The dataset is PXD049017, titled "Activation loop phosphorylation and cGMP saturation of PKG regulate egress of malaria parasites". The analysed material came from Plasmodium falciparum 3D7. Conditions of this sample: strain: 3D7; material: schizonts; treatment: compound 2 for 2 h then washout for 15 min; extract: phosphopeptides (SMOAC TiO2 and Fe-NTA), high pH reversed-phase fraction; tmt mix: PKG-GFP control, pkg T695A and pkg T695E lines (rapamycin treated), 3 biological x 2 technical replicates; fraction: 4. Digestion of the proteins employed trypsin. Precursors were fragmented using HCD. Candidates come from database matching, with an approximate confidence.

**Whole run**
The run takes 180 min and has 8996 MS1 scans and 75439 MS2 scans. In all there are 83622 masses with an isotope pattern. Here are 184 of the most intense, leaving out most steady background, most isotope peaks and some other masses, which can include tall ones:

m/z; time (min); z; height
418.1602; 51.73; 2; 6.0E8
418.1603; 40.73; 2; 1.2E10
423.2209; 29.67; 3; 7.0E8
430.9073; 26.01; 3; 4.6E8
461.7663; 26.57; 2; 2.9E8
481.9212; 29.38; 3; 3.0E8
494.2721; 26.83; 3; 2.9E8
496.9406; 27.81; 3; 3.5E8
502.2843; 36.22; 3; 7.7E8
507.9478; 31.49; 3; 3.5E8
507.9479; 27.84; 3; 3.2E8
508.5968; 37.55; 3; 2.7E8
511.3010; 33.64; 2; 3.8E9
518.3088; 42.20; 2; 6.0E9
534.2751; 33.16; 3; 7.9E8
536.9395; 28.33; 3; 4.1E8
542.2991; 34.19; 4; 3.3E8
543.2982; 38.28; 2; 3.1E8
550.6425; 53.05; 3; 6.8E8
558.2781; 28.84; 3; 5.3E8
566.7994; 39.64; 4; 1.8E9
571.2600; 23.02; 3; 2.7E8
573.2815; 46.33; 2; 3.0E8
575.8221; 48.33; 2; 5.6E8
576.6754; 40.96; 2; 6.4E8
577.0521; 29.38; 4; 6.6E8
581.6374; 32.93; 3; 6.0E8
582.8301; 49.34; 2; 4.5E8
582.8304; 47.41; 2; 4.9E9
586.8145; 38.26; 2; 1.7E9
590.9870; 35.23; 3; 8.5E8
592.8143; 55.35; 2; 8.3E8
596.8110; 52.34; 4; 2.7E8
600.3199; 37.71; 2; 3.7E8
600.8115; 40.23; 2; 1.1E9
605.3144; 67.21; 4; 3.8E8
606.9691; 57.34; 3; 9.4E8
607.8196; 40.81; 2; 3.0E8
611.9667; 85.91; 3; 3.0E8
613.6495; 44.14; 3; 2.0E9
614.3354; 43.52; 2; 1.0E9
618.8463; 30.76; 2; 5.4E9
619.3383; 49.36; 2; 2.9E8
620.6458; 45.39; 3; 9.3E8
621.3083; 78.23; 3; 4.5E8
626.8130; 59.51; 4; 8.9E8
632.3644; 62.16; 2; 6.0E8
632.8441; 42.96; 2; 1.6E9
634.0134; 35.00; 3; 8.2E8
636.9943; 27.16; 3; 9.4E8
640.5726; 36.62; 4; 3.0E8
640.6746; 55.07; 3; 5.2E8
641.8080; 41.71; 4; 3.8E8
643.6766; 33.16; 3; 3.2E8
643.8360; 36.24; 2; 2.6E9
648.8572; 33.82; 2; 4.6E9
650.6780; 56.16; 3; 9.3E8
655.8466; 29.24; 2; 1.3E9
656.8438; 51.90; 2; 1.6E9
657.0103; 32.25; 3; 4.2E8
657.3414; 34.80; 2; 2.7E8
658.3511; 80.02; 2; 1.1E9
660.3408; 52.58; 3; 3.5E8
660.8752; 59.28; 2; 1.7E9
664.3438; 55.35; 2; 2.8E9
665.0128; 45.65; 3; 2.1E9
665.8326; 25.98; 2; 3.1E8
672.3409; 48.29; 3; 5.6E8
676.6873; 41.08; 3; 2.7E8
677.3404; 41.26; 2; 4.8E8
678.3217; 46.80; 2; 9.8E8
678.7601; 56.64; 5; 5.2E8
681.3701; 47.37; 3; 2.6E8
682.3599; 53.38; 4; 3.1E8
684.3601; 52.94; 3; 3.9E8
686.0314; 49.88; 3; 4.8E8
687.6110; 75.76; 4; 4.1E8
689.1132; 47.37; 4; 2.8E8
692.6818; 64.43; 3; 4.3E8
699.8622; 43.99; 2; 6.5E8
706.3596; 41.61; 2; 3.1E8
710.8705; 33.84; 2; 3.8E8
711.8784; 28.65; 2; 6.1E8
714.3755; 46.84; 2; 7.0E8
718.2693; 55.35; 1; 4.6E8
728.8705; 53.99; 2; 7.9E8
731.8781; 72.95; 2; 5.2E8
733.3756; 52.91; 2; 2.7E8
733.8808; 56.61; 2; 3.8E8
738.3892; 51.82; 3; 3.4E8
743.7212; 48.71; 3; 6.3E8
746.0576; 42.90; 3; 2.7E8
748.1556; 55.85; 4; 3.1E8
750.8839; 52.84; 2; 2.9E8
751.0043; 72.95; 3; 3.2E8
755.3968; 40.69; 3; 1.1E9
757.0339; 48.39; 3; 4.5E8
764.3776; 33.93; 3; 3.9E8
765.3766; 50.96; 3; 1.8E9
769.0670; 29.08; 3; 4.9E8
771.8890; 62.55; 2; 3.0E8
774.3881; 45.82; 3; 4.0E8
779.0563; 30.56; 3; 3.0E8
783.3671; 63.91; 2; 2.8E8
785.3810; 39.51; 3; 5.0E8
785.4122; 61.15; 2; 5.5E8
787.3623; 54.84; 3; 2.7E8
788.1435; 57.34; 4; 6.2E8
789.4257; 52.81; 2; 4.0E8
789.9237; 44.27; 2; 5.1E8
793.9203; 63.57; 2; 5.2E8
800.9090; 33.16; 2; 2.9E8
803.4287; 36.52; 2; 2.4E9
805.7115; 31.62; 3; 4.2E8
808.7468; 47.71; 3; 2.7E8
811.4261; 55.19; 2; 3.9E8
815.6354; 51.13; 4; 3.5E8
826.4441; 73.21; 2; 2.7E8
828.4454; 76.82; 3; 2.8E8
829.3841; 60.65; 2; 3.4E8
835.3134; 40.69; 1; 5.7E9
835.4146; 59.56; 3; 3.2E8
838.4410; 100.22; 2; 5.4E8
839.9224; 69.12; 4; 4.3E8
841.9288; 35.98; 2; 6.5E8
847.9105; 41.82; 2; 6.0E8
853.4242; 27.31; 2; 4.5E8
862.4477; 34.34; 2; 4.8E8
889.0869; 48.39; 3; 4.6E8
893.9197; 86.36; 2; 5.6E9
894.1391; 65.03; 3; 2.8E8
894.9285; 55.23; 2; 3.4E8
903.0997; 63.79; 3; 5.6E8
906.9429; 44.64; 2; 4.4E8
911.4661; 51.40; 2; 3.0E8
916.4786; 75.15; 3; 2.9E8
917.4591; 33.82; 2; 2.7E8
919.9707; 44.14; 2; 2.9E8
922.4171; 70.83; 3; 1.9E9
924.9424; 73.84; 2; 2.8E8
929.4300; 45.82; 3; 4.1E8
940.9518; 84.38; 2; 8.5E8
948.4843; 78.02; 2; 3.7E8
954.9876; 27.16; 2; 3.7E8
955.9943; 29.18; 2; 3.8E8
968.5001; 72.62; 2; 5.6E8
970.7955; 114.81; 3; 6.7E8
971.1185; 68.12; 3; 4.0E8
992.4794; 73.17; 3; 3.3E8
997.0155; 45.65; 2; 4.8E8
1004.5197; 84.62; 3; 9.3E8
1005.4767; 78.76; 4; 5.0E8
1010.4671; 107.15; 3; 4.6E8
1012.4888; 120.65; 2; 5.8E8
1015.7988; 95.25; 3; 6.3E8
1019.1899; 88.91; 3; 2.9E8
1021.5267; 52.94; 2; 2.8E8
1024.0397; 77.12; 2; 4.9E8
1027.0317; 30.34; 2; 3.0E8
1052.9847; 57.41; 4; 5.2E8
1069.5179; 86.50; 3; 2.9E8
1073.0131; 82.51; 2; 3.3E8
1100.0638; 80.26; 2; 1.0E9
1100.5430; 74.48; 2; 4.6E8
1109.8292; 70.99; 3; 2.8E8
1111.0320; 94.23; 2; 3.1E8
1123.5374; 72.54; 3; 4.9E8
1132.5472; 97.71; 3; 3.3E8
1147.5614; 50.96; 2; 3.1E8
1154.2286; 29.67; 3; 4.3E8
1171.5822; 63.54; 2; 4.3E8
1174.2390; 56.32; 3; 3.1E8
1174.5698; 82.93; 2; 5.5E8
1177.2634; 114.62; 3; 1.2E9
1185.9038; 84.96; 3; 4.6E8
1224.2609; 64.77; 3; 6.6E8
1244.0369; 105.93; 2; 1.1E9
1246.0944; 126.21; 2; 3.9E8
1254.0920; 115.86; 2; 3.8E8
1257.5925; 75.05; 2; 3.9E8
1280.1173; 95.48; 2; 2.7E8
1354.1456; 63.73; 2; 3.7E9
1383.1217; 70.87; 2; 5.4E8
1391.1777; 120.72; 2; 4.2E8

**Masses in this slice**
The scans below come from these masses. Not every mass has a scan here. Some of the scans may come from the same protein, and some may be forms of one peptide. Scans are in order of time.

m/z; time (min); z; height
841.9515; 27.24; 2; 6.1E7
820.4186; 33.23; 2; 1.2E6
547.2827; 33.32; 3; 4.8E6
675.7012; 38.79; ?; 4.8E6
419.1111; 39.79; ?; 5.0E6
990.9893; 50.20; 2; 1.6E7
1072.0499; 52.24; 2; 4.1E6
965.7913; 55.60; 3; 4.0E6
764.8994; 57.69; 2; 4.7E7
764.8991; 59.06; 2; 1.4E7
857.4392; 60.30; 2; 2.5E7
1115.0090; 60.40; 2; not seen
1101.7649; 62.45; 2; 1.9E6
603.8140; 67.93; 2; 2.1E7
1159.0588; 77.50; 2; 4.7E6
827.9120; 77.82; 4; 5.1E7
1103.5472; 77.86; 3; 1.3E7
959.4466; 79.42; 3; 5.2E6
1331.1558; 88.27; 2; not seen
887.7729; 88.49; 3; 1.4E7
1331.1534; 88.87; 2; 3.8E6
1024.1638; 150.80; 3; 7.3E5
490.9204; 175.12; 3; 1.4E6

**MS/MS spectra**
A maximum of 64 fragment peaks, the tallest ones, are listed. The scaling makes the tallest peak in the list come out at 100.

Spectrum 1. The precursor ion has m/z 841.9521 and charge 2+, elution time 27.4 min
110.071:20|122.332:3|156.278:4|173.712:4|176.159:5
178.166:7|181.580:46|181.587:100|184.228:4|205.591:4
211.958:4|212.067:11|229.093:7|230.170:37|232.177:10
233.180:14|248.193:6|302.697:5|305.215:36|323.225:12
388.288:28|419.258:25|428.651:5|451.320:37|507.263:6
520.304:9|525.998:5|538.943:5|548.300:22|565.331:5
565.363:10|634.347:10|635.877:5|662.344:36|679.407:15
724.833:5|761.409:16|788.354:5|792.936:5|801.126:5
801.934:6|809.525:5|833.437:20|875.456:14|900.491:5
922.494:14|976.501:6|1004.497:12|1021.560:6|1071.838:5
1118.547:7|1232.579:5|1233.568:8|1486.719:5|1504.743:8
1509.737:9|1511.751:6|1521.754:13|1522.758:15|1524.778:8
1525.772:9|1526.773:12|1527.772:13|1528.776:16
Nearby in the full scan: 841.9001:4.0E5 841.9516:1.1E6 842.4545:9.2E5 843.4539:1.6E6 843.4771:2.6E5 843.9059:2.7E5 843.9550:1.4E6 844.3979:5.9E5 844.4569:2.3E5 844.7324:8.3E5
Peak identities:
| m/z | ion |
|---|---|
| 305.215 | cleaved tag |
| 419.258 | b1 |
| 451.320 | y1 |
| 520.304 | a2 |
| 548.300 | b2 |
| 565.363 | y2 |
| 634.347 | a3 |
| 662.344 | b3 |
| 679.407 | y3 |
| 761.409 | b4 |
| 833.437 | prec-NH3^2+ |
| 875.456 | b5 |
| 922.494 | y5 |
| 976.501 | a6 |
| 1004.497 | b6 |
| 1021.560 | y6 |
| 1118.547 | b7 |
| 1232.579 | b8 |
Proposed peptide: (tmtpro)-NENVNENNK(tmtpro)
Estimated confidence: very high, 99%

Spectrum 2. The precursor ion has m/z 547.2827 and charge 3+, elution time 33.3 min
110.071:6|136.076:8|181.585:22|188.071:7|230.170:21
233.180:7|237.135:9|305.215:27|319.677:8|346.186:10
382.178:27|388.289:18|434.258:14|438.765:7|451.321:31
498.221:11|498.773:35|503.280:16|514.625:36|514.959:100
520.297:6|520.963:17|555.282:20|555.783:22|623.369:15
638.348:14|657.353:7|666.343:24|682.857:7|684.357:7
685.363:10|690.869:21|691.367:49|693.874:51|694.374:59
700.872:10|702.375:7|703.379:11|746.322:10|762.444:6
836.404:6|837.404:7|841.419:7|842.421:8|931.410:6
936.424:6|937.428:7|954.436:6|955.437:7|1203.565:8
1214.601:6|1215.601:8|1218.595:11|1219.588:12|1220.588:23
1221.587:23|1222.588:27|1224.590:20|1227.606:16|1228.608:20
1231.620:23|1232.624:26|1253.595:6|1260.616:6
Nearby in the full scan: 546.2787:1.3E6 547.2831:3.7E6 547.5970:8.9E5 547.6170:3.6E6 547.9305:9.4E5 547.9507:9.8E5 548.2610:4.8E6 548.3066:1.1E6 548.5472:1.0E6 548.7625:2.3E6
Peak identities:
| m/z | ion |
|---|---|
| 136.076 | imm Y |
| 305.215 | cleaved tag |
| 434.258 | b1 |
| 438.765 | y5^2+ |
| 451.321 | y1 |
| 503.280 | b2-H3PO4 |
| 514.625 | prec-H3PO4^3+ |
| 520.297 | y6^2+ |
| 623.369 | y3 |
| 666.343 | b3-H3PO4 |
| 762.444 | y4-NH3 |
Proposed peptide: (tmtpro)-ES(ph)YPRGDK(tmtpro)
Estimated confidence: very high, 99%

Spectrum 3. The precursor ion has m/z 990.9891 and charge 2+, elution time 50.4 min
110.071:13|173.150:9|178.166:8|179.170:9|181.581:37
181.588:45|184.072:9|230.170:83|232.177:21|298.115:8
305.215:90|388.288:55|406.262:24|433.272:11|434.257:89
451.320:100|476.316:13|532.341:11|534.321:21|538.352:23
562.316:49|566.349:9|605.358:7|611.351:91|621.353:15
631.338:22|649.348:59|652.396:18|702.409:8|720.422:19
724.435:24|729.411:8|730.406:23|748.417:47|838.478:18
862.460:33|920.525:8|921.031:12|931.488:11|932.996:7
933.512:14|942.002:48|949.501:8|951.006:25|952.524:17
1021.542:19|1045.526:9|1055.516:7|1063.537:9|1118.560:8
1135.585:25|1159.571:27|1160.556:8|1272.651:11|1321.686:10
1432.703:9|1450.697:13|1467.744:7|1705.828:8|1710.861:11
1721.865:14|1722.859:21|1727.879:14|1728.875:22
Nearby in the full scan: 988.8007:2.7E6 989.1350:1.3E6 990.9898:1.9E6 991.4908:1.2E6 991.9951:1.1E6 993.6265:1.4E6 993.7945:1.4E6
Peak identities:
| m/z | ion |
|---|---|
| 305.215 | cleaved tag |
| 406.262 | a1 |
| 434.257 | b1 |
| 451.320 | y1 |
| 534.321 | a2 |
| 562.316 | b2 |
| 611.351 | y2 |
| 621.353 | a3 |
| 631.338 | b3-H2O |
| 649.348 | b3 |
| 720.422 | a4 |
| 724.435 | y3 |
| 730.406 | b4-H2O |
| 748.417 | b4 |
| 838.478 | y4 |
| 862.460 | b5 |
| 931.488 | b6-H3PO4 |
| 942.002 | prec-H3PO4^2+ |
| 952.524 | y5 |
| 1021.542 | y6-H3PO4 |
| 1045.526 | b7-H3PO4 |
| 1135.585 | y7-H3PO4 |
| 1159.571 | b8-H3PO4 |
| 1272.651 | b9-H3PO4 |
| 1321.686 | y9-H3PO4 |
Proposed peptide: (tmtpro)-EQSVNS(ph)NNIC(cam)K(tmtpro)
Estimated confidence: very high, 99%

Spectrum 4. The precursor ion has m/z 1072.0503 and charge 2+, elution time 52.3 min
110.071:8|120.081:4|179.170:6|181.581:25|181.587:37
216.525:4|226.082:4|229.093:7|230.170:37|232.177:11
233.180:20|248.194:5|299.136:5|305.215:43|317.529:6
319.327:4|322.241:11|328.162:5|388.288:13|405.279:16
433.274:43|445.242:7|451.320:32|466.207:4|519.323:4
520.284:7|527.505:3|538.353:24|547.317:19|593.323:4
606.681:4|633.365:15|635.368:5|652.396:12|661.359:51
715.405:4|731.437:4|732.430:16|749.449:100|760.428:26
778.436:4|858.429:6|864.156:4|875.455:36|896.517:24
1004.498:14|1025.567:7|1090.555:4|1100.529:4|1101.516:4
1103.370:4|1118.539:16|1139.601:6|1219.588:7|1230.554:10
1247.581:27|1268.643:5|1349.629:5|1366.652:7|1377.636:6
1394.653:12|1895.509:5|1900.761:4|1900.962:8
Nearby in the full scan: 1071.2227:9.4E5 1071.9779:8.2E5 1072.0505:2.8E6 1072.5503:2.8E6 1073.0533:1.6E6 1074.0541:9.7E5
Peak identities:
| m/z | ion |
|---|---|
| 120.081 | imm F |
| 229.093 | internal NN |
| 299.136 | internal PNS |
| 305.215 | cleaved tag |
| 328.162 | internal NNV |
| 405.279 | a1 |
| 433.274 | b1 |
| 451.320 | y1 |
| 519.323 | a2 |
| 538.353 | y2 |
| 547.317 | b2 |
| 633.365 | a3 |
| 635.368 | y3-NH3 |
| 652.396 | y3 |
| 661.359 | b3 |
| 731.437 | y4-H2O |
| 732.430 | a4 |
| 749.449 | y4 |
| 760.428 | b4 |
| 858.429 | b5-NH3 |
| 875.455 | b5 |
| 896.517 | y5 |
| 1004.498 | b6 |
| 1025.567 | y6 |
| 1100.529 | b7-H2O |
| 1101.516 | b7-NH3 |
| 1118.539 | b7 |
| 1139.601 | y7 |
| 1219.588 | a8 |
| 1230.554 | b8-NH3 |
| 1247.581 | b8 |
| 1268.643 | y8 |
| 1366.652 | y9-NH3 |
| 1377.636 | b9-NH3 |
| 1394.653 | b9 |
Proposed peptide: (tmtpro)-QNNVDENEFPNSK(tmtpro)
Estimated confidence: very high, 99%

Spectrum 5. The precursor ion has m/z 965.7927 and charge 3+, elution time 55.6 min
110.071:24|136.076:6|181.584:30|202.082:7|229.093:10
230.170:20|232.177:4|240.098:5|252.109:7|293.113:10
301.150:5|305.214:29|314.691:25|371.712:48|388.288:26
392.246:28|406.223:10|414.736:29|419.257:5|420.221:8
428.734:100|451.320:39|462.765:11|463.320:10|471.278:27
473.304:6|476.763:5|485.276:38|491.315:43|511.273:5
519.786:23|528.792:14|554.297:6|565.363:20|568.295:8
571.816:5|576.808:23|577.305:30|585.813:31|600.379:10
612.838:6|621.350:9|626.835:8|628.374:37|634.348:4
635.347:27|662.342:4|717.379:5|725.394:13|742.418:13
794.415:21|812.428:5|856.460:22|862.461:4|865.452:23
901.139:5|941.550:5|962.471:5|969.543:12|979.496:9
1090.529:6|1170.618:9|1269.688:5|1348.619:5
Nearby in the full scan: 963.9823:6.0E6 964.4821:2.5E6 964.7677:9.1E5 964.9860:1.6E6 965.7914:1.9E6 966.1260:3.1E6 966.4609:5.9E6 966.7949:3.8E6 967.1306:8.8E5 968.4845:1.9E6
Peak identities:
| m/z | ion |
|---|---|
| 110.071 | imm H |
| 136.076 | imm Y |
| 202.082 | internal SN |
| 229.093 | internal NN |
| 252.109 | internal HN |
| 293.113 | internal YE |
| 301.150 | internal SNV |
| 305.214 | cleaved tag |
| 314.691 | b3^2+ |
| 371.712 | b4^2+ |
| 392.246 | b1 |
| 420.221 | b5-NH3^2+ |
| 428.734 | b5^2+ |
| 451.320 | y1 |
| 463.320 | a2 |
| 473.304 | b2-H2O |
| 476.763 | b6-NH3^2+ |
| 485.276 | b6^2+ |
| 491.315 | b2 |
| 519.786 | b7-H2O^2+ |
| 528.792 | b7^2+ |
| 565.363 | y2 |
| 576.808 | b8-H2O^2+ |
| 577.305 | b8-NH3^2+ |
| 585.813 | b8^2+ |
| 600.379 | a3 |
| 626.835 | b9-NH3^2+ |
| 628.374 | b3 |
| 635.347 | b9^2+ |
| 725.394 | y3 |
| 742.418 | b4 |
| 794.415 | y4-H3PO4 |
| 856.460 | b5 |
| 865.452 | y5-H3PO4 |
| 941.550 | a6 |
| 969.543 | b6 |
| 979.496 | y6-H3PO4 |
| 1170.618 | b8 |
| 1269.688 | b9 |
Proposed peptide: (tmtpro)-SVHNNISNVYEEQNAS(ph)C(cam)NK(tmtpro)
Estimated confidence: very high, 99%

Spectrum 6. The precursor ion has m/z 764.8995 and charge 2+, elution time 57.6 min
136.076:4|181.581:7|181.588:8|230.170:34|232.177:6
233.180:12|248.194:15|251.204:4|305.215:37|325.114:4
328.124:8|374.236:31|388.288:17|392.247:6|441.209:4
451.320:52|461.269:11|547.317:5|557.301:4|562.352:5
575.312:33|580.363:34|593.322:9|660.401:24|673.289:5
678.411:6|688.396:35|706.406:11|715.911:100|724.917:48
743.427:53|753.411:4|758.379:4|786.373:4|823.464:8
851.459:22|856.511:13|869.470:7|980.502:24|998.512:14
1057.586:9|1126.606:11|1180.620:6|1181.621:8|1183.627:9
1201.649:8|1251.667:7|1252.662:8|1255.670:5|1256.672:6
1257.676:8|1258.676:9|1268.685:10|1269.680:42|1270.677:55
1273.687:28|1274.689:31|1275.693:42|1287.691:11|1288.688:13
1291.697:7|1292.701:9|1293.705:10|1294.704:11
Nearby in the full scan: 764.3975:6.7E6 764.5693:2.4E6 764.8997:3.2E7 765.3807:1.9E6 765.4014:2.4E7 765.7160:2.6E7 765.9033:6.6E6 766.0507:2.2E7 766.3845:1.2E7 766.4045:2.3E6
Peak identities:
| m/z | ion |
|---|---|
| 136.076 | imm Y |
| 305.215 | cleaved tag |
| 451.320 | y1 |
| 461.269 | b2-H3PO4 |
| 562.352 | y2-H2O |
| 575.312 | b3-H3PO4 |
| 580.363 | y2 |
| 673.289 | b3 |
| 688.396 | b4-H3PO4 |
| 715.911 | prec-H3PO4^2+ |
| 743.427 | y3 |
| 758.379 | a4 |
| 786.373 | b4 |
| 851.459 | b5-H3PO4 |
| 856.511 | y4 |
| 980.502 | b6-H3PO4 |
| 1057.586 | y6 |
Proposed peptide: (tmtpro)-S(ph)SNIYEK(tmtpro)
Estimated confidence: low, 55%
Next best: (tmtpro)-SS(ph)NIYEK(tmtpro) (low, 40%)
Same sequence; the site is what is uncertain.

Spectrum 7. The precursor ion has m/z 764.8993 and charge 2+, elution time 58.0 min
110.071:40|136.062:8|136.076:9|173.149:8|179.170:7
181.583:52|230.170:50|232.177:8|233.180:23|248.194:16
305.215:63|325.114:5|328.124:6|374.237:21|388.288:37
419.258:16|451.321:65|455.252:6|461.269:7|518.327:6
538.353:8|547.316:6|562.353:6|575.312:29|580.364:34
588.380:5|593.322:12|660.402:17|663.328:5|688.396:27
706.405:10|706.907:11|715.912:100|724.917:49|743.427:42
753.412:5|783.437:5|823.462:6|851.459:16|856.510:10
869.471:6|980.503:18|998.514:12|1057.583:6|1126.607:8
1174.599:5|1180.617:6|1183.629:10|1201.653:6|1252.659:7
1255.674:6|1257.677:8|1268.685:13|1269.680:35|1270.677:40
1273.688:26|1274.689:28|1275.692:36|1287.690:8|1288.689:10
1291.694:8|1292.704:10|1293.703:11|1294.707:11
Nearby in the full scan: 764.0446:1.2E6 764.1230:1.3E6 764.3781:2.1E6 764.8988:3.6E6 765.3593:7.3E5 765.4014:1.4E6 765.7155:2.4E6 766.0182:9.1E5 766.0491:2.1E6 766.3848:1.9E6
Peak identities:
| m/z | ion |
|---|---|
| 136.076 | imm Y |
| 305.215 | cleaved tag |
| 451.321 | y1 |
| 461.269 | b2-H3PO4 |
| 562.353 | y2-H2O |
| 575.312 | b3-H3PO4 |
| 580.364 | y2 |
| 688.396 | b4-H3PO4 |
| 715.912 | prec-H3PO4^2+ |
| 743.427 | y3 |
| 851.459 | b5-H3PO4 |
| 856.510 | y4 |
| 980.503 | b6-H3PO4 |
| 1057.583 | y6 |
Proposed peptide: (tmtpro)-S(ph)SNIYEK(tmtpro)
Estimated confidence: very high, 98%

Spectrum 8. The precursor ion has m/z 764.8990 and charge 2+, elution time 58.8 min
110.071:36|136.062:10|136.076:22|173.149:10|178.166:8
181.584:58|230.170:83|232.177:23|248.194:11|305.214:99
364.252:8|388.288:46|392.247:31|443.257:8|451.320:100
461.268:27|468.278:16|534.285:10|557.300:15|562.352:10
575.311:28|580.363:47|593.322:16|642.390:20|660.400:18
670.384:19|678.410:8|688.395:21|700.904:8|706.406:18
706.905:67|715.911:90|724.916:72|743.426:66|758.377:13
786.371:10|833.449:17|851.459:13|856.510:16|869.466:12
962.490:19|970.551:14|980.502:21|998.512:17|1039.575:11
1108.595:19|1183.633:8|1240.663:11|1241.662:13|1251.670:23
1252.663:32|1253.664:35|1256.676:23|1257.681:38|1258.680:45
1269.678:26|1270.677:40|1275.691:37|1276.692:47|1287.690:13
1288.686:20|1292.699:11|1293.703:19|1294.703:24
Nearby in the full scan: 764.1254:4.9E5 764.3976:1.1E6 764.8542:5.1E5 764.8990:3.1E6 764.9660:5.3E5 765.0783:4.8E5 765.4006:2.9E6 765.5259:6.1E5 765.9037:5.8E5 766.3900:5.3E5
The same precursor as scan 7. A modification may sit on another residue here, which would move the fragments between the two sites. Shared peaks include that scan's y1, y2, y3 and y4.
Peak identities:
| m/z | ion |
|---|---|
| 136.076 | imm Y |
| 305.214 | cleaved tag |
| 364.252 | a1 |
| 392.247 | b1 |
| 451.320 | y1 |
| 461.268 | b2-H3PO4 |
| 562.352 | y2-H2O |
| 575.311 | b3-H3PO4 |
| 580.363 | y2 |
| 688.395 | b4-H3PO4 |
| 715.911 | prec-H3PO4^2+ |
| 743.426 | y3 |
| 758.377 | a4 |
| 786.371 | b4 |
| 851.459 | b5-H3PO4 |
| 856.510 | y4 |
| 970.551 | y5 |
| 980.502 | b6-H3PO4 |
| 1039.575 | y6-H3PO4 |
Proposed peptide: (tmtpro)-SS(ph)NIYEK(tmtpro)
Estimated confidence: very high, 99%

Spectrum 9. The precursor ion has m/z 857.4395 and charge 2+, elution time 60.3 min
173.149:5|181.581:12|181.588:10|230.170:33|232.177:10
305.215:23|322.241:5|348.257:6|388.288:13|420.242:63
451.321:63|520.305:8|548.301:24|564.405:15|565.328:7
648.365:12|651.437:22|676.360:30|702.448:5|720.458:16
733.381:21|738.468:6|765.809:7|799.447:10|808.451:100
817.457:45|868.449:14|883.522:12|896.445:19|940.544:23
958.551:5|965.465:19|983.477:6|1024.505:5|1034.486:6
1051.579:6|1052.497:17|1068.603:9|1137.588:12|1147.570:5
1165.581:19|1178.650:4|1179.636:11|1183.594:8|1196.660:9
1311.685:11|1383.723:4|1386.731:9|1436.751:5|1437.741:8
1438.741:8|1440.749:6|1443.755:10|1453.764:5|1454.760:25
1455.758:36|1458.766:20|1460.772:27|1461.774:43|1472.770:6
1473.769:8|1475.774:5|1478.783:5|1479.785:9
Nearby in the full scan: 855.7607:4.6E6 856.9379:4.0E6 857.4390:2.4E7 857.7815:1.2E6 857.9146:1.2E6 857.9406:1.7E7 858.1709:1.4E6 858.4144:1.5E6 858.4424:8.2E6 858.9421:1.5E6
Peak identities:
| m/z | ion |
|---|---|
| 305.215 | cleaved tag |
| 420.242 | b1 |
| 451.321 | y1 |
| 520.305 | a2 |
| 548.301 | b2 |
| 564.405 | y2 |
| 648.365 | a3 |
| 651.437 | y3 |
| 676.360 | b3 |
| 720.458 | y4-H3PO4 |
| 733.381 | b4 |
| 808.451 | prec-H3PO4^2+ |
| 868.449 | a5 |
| 883.522 | y5-H3PO4 |
| 896.445 | b5 |
| 940.544 | y6-H3PO4 |
| 965.465 | b6-H3PO4 |
| 1052.497 | b7-H3PO4 |
| 1068.603 | y7-H3PO4 |
| 1165.581 | b8-H3PO4 |
| 1196.660 | y8-H3PO4 |
Proposed peptide: (tmtpro)-DQQGYS(ph)SIK(tmtpro)
Estimated confidence: moderate, 70%
Next best: (tmtpro)-DQQGYSS(ph)IK(tmtpro) (very low, 25%)
Same sequence; the site is what is uncertain.

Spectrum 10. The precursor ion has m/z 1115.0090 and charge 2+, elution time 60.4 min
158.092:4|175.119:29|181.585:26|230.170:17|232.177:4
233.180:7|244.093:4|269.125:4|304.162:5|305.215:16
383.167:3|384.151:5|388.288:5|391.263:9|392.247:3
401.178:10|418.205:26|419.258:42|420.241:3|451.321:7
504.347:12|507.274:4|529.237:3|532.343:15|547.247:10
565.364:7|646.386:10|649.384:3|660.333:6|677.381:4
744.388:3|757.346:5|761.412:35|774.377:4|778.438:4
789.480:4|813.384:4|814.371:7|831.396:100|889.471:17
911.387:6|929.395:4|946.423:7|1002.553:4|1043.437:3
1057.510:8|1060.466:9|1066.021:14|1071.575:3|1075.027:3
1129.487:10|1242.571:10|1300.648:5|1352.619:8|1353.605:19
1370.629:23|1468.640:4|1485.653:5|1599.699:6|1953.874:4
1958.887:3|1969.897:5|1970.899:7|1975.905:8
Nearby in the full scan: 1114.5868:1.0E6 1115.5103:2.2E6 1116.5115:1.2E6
Peak identities:
| m/z | ion |
|---|---|
| 158.092 | y1-NH3 |
| 175.119 | y1 |
| 244.093 | internal DQ |
| 304.162 | y2 |
| 305.215 | cleaved tag |
| 391.263 | a1 |
| 401.178 | y3-NH3 |
| 418.205 | y3 |
| 419.258 | b1 |
| 504.347 | a2 |
| 529.237 | y4-H2O |
| 532.343 | b2 |
| 547.247 | y4 |
| 646.386 | b3 |
| 660.333 | y5 |
| 744.388 | b4-NH3 |
| 757.346 | y6-NH3 |
| 761.412 | b4 |
| 774.377 | y6 |
| 813.384 | y7-H2O |
| 814.371 | y7-NH3 |
| 831.396 | y7 |
| 889.471 | b5 |
| 929.395 | y8-NH3 |
| 946.423 | y8 |
| 1002.553 | b6 |
| 1043.437 | y9-NH3 |
| 1060.466 | y9 |
| 1066.021 | prec-H3PO4^2+ |
| 1071.575 | b7-H3PO4 |
| 1129.487 | y10-H3PO4 |
| 1242.571 | y11-H3PO4 |
| 1300.648 | b9-H3PO4 |
| 1370.629 | y12-H3PO4 |
| 1485.653 | y13-H3PO4 |
| 1599.699 | y14-H3PO4 |
Proposed peptide: (tmtpro)-NINDQIS(ph)NDGNIENER
Estimated confidence: very high, 99%

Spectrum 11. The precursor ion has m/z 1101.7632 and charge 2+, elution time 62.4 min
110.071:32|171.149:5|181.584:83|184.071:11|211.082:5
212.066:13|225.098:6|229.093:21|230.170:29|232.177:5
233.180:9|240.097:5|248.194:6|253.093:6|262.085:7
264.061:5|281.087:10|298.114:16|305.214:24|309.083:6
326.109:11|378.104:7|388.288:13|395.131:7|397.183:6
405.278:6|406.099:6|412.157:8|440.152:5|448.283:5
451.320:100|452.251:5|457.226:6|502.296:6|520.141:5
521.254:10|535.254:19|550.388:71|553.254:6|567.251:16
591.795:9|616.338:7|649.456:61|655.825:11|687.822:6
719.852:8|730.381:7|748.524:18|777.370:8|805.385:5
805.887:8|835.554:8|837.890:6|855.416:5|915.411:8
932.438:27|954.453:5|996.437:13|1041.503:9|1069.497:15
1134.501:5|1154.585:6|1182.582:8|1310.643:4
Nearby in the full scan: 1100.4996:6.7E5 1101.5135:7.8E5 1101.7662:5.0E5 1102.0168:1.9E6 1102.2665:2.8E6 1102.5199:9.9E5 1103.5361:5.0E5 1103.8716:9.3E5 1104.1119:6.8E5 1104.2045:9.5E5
Peak identities: nothing assigned
Proposed peptide: none found

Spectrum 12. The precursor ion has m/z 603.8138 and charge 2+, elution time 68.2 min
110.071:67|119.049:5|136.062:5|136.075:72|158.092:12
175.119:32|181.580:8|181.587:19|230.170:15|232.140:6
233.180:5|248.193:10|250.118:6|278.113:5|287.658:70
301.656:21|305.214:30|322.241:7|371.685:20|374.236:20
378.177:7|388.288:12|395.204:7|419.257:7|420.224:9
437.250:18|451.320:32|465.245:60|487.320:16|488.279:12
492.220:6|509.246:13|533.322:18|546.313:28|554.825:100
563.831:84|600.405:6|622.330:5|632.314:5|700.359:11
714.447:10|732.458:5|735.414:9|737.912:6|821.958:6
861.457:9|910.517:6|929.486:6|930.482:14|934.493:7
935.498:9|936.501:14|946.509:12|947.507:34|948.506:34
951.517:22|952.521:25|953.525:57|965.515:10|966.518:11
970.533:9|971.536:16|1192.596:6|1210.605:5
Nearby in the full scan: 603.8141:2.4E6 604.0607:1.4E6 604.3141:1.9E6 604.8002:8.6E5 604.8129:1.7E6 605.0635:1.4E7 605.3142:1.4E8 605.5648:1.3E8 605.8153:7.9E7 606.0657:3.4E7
Peak identities:
| m/z | ion |
|---|---|
| 136.075 | imm Y |
| 158.092 | y1-NH3 |
| 175.119 | y1 |
| 232.140 | y2 |
| 305.214 | cleaved tag |
| 378.177 | y3-NH3 |
| 395.204 | y3 |
| 487.320 | b2-H3PO4 |
| 492.220 | y4-NH3 |
| 509.246 | y4 |
| 554.825 | prec-H3PO4^2+ |
| 600.405 | b3-H3PO4 |
| 622.330 | y5 |
| 714.447 | b4-H3PO4 |
| 735.414 | y6 |
Proposed peptide: (tmtpro)-S(ph)LINYGR
Estimated confidence: very high, 99%

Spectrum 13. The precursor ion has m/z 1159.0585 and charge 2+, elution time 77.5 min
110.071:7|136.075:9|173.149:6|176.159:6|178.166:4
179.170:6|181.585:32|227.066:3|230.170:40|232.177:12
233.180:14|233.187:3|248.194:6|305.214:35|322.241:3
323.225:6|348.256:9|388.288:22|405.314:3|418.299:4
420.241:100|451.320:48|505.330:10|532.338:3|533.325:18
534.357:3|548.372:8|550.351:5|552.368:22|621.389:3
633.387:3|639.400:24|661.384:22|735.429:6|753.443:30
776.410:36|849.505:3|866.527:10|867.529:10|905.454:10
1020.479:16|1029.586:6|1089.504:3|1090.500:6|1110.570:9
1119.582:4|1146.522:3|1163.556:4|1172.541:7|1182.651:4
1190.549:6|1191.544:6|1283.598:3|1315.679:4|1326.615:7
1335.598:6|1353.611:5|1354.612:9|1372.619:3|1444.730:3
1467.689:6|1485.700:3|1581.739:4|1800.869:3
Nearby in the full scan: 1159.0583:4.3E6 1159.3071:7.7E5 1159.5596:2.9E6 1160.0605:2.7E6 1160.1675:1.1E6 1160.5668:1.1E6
Peak identities:
| m/z | ion |
|---|---|
| 136.075 | imm Y |
| 305.214 | cleaved tag |
| 420.241 | b1 |
| 451.320 | y1 |
| 505.330 | a2 |
| 533.325 | b2 |
| 534.357 | y2-H2O |
| 552.368 | y2 |
| 621.389 | y3-H2O |
| 633.387 | a3 |
| 639.400 | y3 |
| 661.384 | b3 |
| 735.429 | y4-H2O |
| 753.443 | y4 |
| 776.410 | b4 |
| 849.505 | y5-NH3 |
| 866.527 | y5 |
| 867.529 | y5 13C |
| 905.454 | b5 |
| 1020.479 | b6 |
| 1029.586 | y6 |
| 1089.504 | b7-H3PO4 |
| 1190.549 | b8-H3PO4 |
| 1191.544 | b8-H3PO4 13C |
| 1353.611 | b9-H3PO4 |
Proposed peptide: (tmtpro)-DIQDEDS(ph)TYINSTK(tmtpro)
Estimated confidence: moderate, 75%
Next best: (tmtpro)-DIQDEDST(ph)YINSTK(tmtpro) (very low, 20%)
Same sequence; the site is what is uncertain.

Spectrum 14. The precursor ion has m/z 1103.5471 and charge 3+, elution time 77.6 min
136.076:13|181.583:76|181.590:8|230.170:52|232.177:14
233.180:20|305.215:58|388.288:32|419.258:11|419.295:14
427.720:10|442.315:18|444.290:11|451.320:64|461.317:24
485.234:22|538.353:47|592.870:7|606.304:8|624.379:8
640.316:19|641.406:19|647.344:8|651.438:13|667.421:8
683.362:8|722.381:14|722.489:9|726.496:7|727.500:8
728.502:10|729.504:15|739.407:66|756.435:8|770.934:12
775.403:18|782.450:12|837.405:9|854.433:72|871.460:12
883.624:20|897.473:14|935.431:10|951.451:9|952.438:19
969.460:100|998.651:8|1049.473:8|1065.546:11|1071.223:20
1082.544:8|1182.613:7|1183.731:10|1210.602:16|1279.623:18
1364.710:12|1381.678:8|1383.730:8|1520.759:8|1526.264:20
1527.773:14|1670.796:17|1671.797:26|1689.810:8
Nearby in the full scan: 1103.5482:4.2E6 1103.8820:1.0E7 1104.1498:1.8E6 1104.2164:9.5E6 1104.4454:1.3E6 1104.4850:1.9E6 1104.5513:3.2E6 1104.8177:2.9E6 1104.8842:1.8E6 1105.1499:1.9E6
Peak identities:
| m/z | ion |
|---|---|
| 136.076 | imm Y |
| 305.215 | cleaved tag |
| 427.720 | b4^2+ |
| 442.315 | y2^2+ |
| 451.320 | y1 |
| 461.317 | b1 |
| 485.234 | b5^2+ |
| 624.379 | b2 |
| 640.316 | b8-H3PO4^2+ |
| 722.381 | b3-NH3 |
| 739.407 | b3 |
| 770.934 | y8^2+ |
| 837.405 | b4-NH3 |
| 854.433 | b4 |
| 883.624 | y2 |
| 951.451 | b5-H2O |
| 952.438 | b5-NH3 |
| 969.460 | b5 |
| 998.651 | y3 |
| 1082.544 | b6 |
| 1182.613 | a7 |
| 1183.731 | y5 |
| 1210.602 | b7 |
| 1279.623 | b8-H3PO4 |
| 1670.796 | b11-H3PO4 |
| 1671.797 | b11-H3PO4 13C |
Proposed peptide: (tmtpro)-RYDDDIQS(ph)IYDNNEGQDK(tmtpro)K(tmtpro)
Estimated confidence: very high, 99%

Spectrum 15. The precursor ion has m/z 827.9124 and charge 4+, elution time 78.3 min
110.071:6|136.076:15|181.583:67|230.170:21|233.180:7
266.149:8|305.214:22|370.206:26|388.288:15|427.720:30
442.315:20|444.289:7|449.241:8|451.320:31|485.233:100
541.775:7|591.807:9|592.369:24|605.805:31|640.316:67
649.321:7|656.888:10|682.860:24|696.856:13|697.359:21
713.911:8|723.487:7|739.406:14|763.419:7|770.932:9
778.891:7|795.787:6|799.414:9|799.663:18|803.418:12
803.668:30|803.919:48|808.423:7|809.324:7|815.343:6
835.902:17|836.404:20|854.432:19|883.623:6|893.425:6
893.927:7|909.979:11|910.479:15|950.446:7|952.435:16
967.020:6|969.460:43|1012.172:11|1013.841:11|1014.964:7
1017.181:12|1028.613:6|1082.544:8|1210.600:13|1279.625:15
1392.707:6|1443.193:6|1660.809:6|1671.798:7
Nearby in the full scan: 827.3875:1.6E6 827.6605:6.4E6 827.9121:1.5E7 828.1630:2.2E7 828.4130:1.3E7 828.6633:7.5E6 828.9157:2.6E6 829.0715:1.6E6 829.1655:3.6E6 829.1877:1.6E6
The same neutral mass as scan 14, in a different charge state. Shared peaks include scan 14's b5, b5^2+, b6, b7, y1, y2, y2^2+ and y8^2+.
Peak identities:
| m/z | ion |
|---|---|
| 136.076 | imm Y |
| 305.214 | cleaved tag |
| 370.206 | b3^2+ |
| 427.720 | b4^2+ |
| 442.315 | y2^2+ |
| 451.320 | y1 |
| 485.233 | b5^2+ |
| 541.775 | b6^2+ |
| 592.369 | y5^2+ |
| 605.805 | b7^2+ |
| 640.316 | b8-H3PO4^2+ |
| 656.888 | y6^2+ |
| 696.856 | b9-H3PO4^2+ |
| 697.359 | b9-H3PO4^2+ 13C |
| 713.911 | y7^2+ |
| 739.406 | b3 |
| 770.932 | y8^2+ |
| 803.418 | prec-H3PO4^4+ |
| 803.668 | prec-H3PO4^4+ 13C |
| 803.919 | prec-H3PO4^4+ 13C2 |
| 835.902 | b11-H3PO4^2+ |
| 836.404 | b11-H3PO4^2+ 13C |
| 854.432 | b4 |
| 883.623 | y2 |
| 909.979 | y10^2+ |
| 910.479 | y10^2+ 13C |
| 952.435 | b5-NH3 |
| 969.460 | b5 |
| 1082.544 | b6 |
| 1210.600 | b7 |
| 1279.625 | b8-H3PO4 |
| 1392.707 | b9-H3PO4 |
Proposed peptide: (tmtpro)-RYDDDIQS(ph)IYDNNEGQDK(tmtpro)K(tmtpro)
Estimated confidence: very high, 99%

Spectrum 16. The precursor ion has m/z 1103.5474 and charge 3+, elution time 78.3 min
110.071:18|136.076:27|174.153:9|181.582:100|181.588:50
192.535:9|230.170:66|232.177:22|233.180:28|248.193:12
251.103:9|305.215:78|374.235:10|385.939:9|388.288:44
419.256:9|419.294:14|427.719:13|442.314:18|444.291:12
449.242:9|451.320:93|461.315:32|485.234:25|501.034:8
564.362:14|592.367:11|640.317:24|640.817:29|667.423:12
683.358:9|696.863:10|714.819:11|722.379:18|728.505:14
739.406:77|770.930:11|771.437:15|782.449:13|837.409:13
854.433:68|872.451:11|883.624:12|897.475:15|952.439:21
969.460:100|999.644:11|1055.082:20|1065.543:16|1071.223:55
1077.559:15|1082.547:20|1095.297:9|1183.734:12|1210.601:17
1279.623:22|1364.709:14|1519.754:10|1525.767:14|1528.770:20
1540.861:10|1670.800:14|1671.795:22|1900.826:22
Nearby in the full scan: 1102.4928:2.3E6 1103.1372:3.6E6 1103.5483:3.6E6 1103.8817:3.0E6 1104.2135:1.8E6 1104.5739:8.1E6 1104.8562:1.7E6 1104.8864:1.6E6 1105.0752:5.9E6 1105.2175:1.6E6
Same neutral mass as scan 15, at another charge and at about the same time. Shared peaks include scan 15's b5^2+, b6, b7, y1, y2, y2^2+, y5^2+ and y8^2+.
Peak identities:
| m/z | ion |
|---|---|
| 136.076 | imm Y |
| 305.215 | cleaved tag |
| 427.719 | b4^2+ |
| 442.314 | y2^2+ |
| 451.320 | y1 |
| 461.315 | b1 |
| 485.234 | b5^2+ |
| 592.367 | y5^2+ |
| 640.317 | b8-H3PO4^2+ |
| 640.817 | b8-H3PO4^2+ 13C |
| 696.863 | b9-H3PO4^2+ |
| 722.379 | b3-NH3 |
| 739.406 | b3 |
| 770.930 | y8^2+ |
| 771.437 | y8^2+ 13C |
| 837.409 | b4-NH3 |
| 854.433 | b4 |
| 883.624 | y2 |
| 952.439 | b5-NH3 |
| 969.460 | b5 |
| 1082.547 | b6 |
| 1183.734 | y5 |
| 1210.601 | b7 |
| 1279.623 | b8-H3PO4 |
| 1540.861 | y8 |
| 1670.800 | b11-H3PO4 |
| 1671.795 | b11-H3PO4 13C |
Proposed peptide: (tmtpro)-RYDDDIQS(ph)IYDNNEGQDK(tmtpro)K(tmtpro)
Estimated confidence: very high, 99%

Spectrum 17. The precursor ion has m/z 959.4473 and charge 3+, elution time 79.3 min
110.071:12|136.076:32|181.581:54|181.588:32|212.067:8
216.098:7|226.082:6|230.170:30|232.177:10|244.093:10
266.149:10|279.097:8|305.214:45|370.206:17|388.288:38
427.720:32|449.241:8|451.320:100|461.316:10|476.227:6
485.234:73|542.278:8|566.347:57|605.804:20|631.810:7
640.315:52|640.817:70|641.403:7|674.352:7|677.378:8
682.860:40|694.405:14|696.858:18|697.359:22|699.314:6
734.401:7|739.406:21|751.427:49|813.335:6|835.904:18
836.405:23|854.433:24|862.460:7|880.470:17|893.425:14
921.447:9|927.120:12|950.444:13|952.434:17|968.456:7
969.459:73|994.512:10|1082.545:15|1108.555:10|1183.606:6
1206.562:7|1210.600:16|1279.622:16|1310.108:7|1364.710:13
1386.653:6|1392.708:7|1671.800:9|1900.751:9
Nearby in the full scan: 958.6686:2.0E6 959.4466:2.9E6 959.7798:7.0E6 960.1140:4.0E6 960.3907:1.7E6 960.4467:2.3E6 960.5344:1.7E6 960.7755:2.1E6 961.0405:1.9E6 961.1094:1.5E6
Compared with scan 14, the neutral mass is about 432.30 Da lighter. Shared peaks include that scan's b3, b4, b4^2+, b5, b5^2+, b6, b7 and y1. Shifted by that mass: that scan's y3 to 566.347 (y2 here), y5 to 751.427 (y4 here).
Peak identities:
| m/z | ion |
|---|---|
| 136.076 | imm Y |
| 216.098 | internal NE-CO |
| 226.082 | internal NE-H2O |
| 244.093 | internal NE |
| 279.097 | internal YD |
| 305.214 | cleaved tag |
| 370.206 | b3^2+ |
| 427.720 | b4^2+ |
| 451.320 | y1 |
| 461.316 | b1 |
| 476.227 | b5-H2O^2+ |
| 485.234 | b5^2+ |
| 566.347 | y2 |
| 605.804 | b7^2+ |
| 640.315 | b8-H3PO4^2+ |
| 640.817 | b8-H3PO4^2+ 13C |
| 677.378 | y3-NH3 |
| 694.405 | y3 |
| 696.858 | b9-H3PO4^2+ |
| 697.359 | b9-H3PO4^2+ 13C |
| 734.401 | y4-NH3 |
| 739.406 | b3 |
| 751.427 | y4 |
| 835.904 | b11-H3PO4^2+ |
| 836.405 | b11-H3PO4^2+ 13C |
| 854.433 | b4 |
| 862.460 | y5-H2O |
| 880.470 | y5 |
| 952.434 | b5-NH3 |
| 969.459 | b5 |
| 994.512 | y6 |
| 1082.545 | b6 |
| 1108.555 | y7 |
| 1206.562 | y8-NH3 |
| 1210.600 | b7 |
| 1279.622 | b8-H3PO4 |
| 1386.653 | y9 |
| 1392.708 | b9-H3PO4 |
Proposed peptide: (tmtpro)-RYDDDIQS(ph)IYDNNEGQDK(tmtpro)
Estimated confidence: very high, 99%

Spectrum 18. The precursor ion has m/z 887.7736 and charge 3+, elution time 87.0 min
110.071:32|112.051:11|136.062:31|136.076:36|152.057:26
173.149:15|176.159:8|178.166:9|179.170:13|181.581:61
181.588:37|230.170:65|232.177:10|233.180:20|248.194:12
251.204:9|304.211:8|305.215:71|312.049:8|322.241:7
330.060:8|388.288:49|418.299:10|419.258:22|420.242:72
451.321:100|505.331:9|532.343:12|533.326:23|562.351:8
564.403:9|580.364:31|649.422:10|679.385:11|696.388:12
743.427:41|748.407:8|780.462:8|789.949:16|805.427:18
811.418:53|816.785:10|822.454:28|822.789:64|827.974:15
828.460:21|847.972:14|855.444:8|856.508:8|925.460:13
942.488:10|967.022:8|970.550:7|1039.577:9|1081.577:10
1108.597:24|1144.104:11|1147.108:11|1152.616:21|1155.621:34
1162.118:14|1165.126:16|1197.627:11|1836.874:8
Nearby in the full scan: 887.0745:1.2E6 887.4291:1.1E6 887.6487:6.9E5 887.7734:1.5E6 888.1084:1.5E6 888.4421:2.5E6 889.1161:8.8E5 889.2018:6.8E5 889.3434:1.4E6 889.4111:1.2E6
Relative to scan 7, this peptide measures about 1132.51 Da heavier. Shared peaks include scan 7's y1, y2, y3 and y4.
Peak identities:
| m/z | ion |
|---|---|
| 136.076 | imm Y |
| 305.215 | cleaved tag |
| 420.242 | b1 |
| 451.321 | y1 |
| 505.331 | a2 |
| 533.326 | b2 |
| 562.351 | y2-H2O |
| 580.364 | y2 |
| 679.385 | b6^2+ |
| 696.388 | b3 |
| 743.427 | y3 |
| 811.418 | b4 |
| 856.508 | y4 |
| 925.460 | b5 |
| 970.550 | y5 |
| 1039.577 | y6-H3PO4 |
Proposed peptide: (tmtpro)-DIYDNK(tmtpro)S(ph)S(ph)NIYEK(tmtpro)
Estimated confidence: very high, 99%

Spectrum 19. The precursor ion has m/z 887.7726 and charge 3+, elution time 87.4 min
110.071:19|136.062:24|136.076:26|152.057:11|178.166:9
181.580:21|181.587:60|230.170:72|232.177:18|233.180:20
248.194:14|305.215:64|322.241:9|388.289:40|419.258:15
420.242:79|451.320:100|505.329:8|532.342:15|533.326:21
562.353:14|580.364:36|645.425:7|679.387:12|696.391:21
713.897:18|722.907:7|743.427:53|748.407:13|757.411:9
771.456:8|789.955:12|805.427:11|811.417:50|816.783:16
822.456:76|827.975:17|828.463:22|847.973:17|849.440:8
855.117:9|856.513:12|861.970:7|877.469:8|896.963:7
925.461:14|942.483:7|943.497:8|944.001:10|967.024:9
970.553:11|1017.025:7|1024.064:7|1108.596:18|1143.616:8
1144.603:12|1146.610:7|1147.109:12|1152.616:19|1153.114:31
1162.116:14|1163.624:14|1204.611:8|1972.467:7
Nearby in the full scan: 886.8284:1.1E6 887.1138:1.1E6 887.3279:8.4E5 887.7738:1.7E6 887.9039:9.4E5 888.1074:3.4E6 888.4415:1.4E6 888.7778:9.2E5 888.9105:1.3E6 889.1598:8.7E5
Same precursor as scan 18 and at about the same time. Shared peaks include that scan's b4, b5, b6^2+, y1, y2, y3, y4 and y5.
Peak identities:
| m/z | ion |
|---|---|
| 136.076 | imm Y |
| 305.215 | cleaved tag |
| 420.242 | b1 |
| 451.320 | y1 |
| 505.329 | a2 |
| 533.326 | b2 |
| 562.353 | y2-H2O |
| 580.364 | y2 |
| 679.387 | b6^2+ |
| 696.391 | b3 |
| 713.897 | b7-H3PO4^2+ |
| 743.427 | y3 |
| 811.417 | b4 |
| 855.117 | prec-H3PO4^3+ |
| 856.513 | y4 |
| 925.461 | b5 |
| 970.553 | y5 |
Proposed peptide: (tmtpro)-DIYDNK(tmtpro)S(ph)S(ph)NIYEK(tmtpro)
Estimated confidence: very high, 99%

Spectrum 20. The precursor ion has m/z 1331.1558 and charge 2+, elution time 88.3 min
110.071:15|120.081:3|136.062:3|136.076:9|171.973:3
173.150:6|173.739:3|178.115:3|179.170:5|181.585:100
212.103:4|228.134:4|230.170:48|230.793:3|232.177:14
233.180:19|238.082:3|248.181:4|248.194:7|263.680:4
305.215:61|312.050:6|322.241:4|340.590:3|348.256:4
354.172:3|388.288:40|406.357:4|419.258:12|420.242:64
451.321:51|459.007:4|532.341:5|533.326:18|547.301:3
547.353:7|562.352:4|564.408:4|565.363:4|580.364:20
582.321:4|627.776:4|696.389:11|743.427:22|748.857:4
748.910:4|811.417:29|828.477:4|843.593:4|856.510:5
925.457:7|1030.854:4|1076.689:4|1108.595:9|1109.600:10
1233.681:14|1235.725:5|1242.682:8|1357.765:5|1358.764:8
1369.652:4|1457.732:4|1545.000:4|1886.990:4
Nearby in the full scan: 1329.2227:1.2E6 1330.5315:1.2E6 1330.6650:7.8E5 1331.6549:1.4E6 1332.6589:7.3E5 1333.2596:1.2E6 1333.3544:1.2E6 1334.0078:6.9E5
Same neutral mass as scan 19, at another charge. Recurring here: scan 19's b2, b3, b4, b5, y1, y2, y3 and y4.
Peak identities:
| m/z | ion |
|---|---|
| 136.076 | imm Y |
| 305.215 | cleaved tag |
| 420.242 | b1 |
| 451.321 | y1 |
| 533.326 | b2 |
| 562.352 | y2-H2O |
| 580.364 | y2 |
| 696.389 | b3 |
| 743.427 | y3 |
| 811.417 | b4 |
| 856.510 | y4 |
| 925.457 | b5 |
| 1357.765 | b6 |
| 1358.764 | b6 13C |
Proposed peptide: (tmtpro)-DIYDNK(tmtpro)S(ph)S(ph)NIYEK(tmtpro)
Estimated confidence: very high, 99%

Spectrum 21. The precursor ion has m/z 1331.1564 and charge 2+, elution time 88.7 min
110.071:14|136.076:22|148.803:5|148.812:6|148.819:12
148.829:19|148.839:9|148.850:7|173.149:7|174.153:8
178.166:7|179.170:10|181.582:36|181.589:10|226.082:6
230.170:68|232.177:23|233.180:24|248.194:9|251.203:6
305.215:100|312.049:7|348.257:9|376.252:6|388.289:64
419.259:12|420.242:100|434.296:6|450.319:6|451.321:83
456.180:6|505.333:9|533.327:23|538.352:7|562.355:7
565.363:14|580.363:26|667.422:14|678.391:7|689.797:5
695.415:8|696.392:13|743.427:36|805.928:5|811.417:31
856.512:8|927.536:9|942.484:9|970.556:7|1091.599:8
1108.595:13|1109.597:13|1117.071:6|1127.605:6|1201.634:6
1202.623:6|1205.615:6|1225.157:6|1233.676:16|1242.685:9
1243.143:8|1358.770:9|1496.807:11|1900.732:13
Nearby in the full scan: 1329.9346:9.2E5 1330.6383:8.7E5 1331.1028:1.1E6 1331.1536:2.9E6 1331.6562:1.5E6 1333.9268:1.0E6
The same neutral mass as scan 18, at another charge, but 2 min later. The peaks in common include that scan's b2, b3, b4, y1, y2, y3, y4 and y5.
Peak identities:
| m/z | ion |
|---|---|
| 136.076 | imm Y |
| 305.215 | cleaved tag |
| 420.242 | b1 |
| 434.296 | y1-NH3 |
| 451.321 | y1 |
| 505.333 | a2 |
| 533.327 | b2 |
| 562.355 | y2-H2O |
| 580.363 | y2 |
| 696.392 | b3 |
| 743.427 | y3 |
| 811.417 | b4 |
| 856.512 | y4 |
| 970.556 | y5 |
Proposed peptide: (tmtpro)-DIYDNK(tmtpro)S(ph)S(ph)NIYEK(tmtpro)
Estimated confidence: very high, 99%

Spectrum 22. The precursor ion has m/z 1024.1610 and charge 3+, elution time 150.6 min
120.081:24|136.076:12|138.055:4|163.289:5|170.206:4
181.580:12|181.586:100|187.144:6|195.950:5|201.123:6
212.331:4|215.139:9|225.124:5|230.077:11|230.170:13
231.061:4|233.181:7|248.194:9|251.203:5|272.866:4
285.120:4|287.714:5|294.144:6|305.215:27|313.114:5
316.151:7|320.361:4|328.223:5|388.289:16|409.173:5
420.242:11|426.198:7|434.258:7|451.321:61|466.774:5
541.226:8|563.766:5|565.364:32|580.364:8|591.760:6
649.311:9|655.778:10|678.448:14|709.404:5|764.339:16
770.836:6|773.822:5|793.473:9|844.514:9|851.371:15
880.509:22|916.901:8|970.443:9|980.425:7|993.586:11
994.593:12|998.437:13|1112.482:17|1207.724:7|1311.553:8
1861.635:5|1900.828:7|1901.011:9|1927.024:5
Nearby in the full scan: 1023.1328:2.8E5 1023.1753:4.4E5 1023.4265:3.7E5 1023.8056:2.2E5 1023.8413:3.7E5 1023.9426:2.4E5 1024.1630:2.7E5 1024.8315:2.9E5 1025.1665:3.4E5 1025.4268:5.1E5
Peak identities:
| m/z | ion |
|---|---|
| 120.081 | imm F |
| 305.215 | cleaved tag |
| 316.151 | internal LSD |
| 328.223 | internal ITI |
| 420.242 | b1 |
| 451.321 | y1 |
| 565.364 | y2 |
| 649.311 | b3 |
| 678.448 | y3 |
| 764.339 | b4 |
| 793.473 | y4 |
| 851.371 | b5 |
| 880.509 | y5 |
| 970.443 | a6 |
| 980.425 | b6-H2O |
| 993.586 | y6 |
| 994.593 | y6 13C |
| 998.437 | b6 |
| 1112.482 | b7 |
| 1207.724 | y8 |
Proposed peptide: (tmtpro)-DNDDSFNS(ph)ELDNITILSDLNK(tmtpro)
Estimated confidence: very high, 99%

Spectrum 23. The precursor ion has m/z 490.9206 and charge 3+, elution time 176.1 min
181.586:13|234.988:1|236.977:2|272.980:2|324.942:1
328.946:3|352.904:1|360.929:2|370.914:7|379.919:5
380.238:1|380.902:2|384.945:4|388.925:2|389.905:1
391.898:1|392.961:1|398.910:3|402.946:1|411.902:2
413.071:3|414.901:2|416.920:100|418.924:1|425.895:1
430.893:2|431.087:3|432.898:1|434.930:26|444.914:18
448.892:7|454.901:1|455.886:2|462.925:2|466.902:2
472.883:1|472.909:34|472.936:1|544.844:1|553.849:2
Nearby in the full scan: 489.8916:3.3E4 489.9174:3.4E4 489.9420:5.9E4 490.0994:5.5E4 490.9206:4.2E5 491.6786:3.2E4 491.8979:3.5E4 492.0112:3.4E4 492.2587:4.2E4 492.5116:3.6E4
Peak identities: nothing assigned
Proposed peptide: unknown

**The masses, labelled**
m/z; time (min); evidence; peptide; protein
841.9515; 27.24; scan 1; (tmtpro)-NENVNENNK(tmtpro); ADP-ribosylation factor GTPase-activating protein (Q8I4Y5)
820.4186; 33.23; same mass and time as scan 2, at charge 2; (tmtpro)-ES(ph)YPRGDK(tmtpro); Uncharacterized protein (Q8IEA7)
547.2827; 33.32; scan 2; (tmtpro)-ES(ph)YPRGDK(tmtpro); Uncharacterized protein (Q8IEA7)
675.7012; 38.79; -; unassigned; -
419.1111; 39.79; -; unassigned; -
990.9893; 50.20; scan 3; (tmtpro)-EQSVNS(ph)NNIC(cam)K(tmtpro); Uncharacterized protein (Q8IM44)
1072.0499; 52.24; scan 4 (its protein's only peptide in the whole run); (tmtpro)-QNNVDENEFPNSK(tmtpro); ALBA4 (rests on one peptide)
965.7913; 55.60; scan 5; (tmtpro)-SVHNNISNVYEEQNAS(ph)C(cam)NK(tmtpro); Uncharacterized protein (Q8IM44)
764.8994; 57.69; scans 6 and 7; (tmtpro)-S(ph)SNIYEK(tmtpro); Uncharacterized protein (Q8IEA7)
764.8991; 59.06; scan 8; (tmtpro)-SS(ph)NIYEK(tmtpro); Uncharacterized protein (Q8IEA7)
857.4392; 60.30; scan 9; (tmtpro)-DQQGYS(ph)SIK(tmtpro) (site uncertain); Uncharacterized protein (Q8IEA7)
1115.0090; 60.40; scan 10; (tmtpro)-NINDQIS(ph)NDGNIENER; Uncharacterized protein (Q8IEA7)
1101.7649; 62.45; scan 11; unassigned; -
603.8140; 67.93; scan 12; (tmtpro)-S(ph)LINYGR; ADP-ribosylation factor GTPase-activating protein (Q8I4Y5)
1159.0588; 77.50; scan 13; (tmtpro)-DIQDEDS(ph)TYINSTK(tmtpro) (site uncertain); Uncharacterized protein (Q8IEA7)
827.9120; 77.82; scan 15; (tmtpro)-RYDDDIQS(ph)IYDNNEGQDK(tmtpro)K(tmtpro); Uncharacterized protein (Q8IEA7)
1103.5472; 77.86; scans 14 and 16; (tmtpro)-RYDDDIQS(ph)IYDNNEGQDK(tmtpro)K(tmtpro); Uncharacterized protein (Q8IEA7)
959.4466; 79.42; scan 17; (tmtpro)-RYDDDIQS(ph)IYDNNEGQDK(tmtpro); Uncharacterized protein (Q8IEA7)
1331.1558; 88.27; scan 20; (tmtpro)-DIYDNK(tmtpro)S(ph)S(ph)NIYEK(tmtpro); Uncharacterized protein (Q8IEA7)
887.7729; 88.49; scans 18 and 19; (tmtpro)-DIYDNK(tmtpro)S(ph)S(ph)NIYEK(tmtpro); Uncharacterized protein (Q8IEA7)
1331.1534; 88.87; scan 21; (tmtpro)-DIYDNK(tmtpro)S(ph)S(ph)NIYEK(tmtpro); Uncharacterized protein (Q8IEA7)
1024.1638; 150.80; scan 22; (tmtpro)-DNDDSFNS(ph)ELDNITILSDLNK(tmtpro); Uncharacterized protein (Q8IM44)
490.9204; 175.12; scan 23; unassigned; -

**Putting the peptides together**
- Scans 1 and 12: 2 peptides of ADP-ribosylation factor GTPase-activating protein (PF3D7_1244600, Q8I4Y5). These scans cover residues 133-148 of its 332 residues.
- Scans 2, 6, 7, 8, 9, 10, 13, 14, 15, 16, 17, 18, 19, 20 and 21: 8 peptides of Uncharacterized protein (PF3D7_1320700, Q8IEA7). These scans cover residues 238-251, 274-292, 523-530, 715-723, 866-881 and 912-924 of its 1442 residues.
- Scans 3, 5 and 22: 3 peptides of Uncharacterized protein (PF3D7_1405000, Q8IM44). These scans cover residues 204-214, 225-243 and 276-296 of its 686 residues.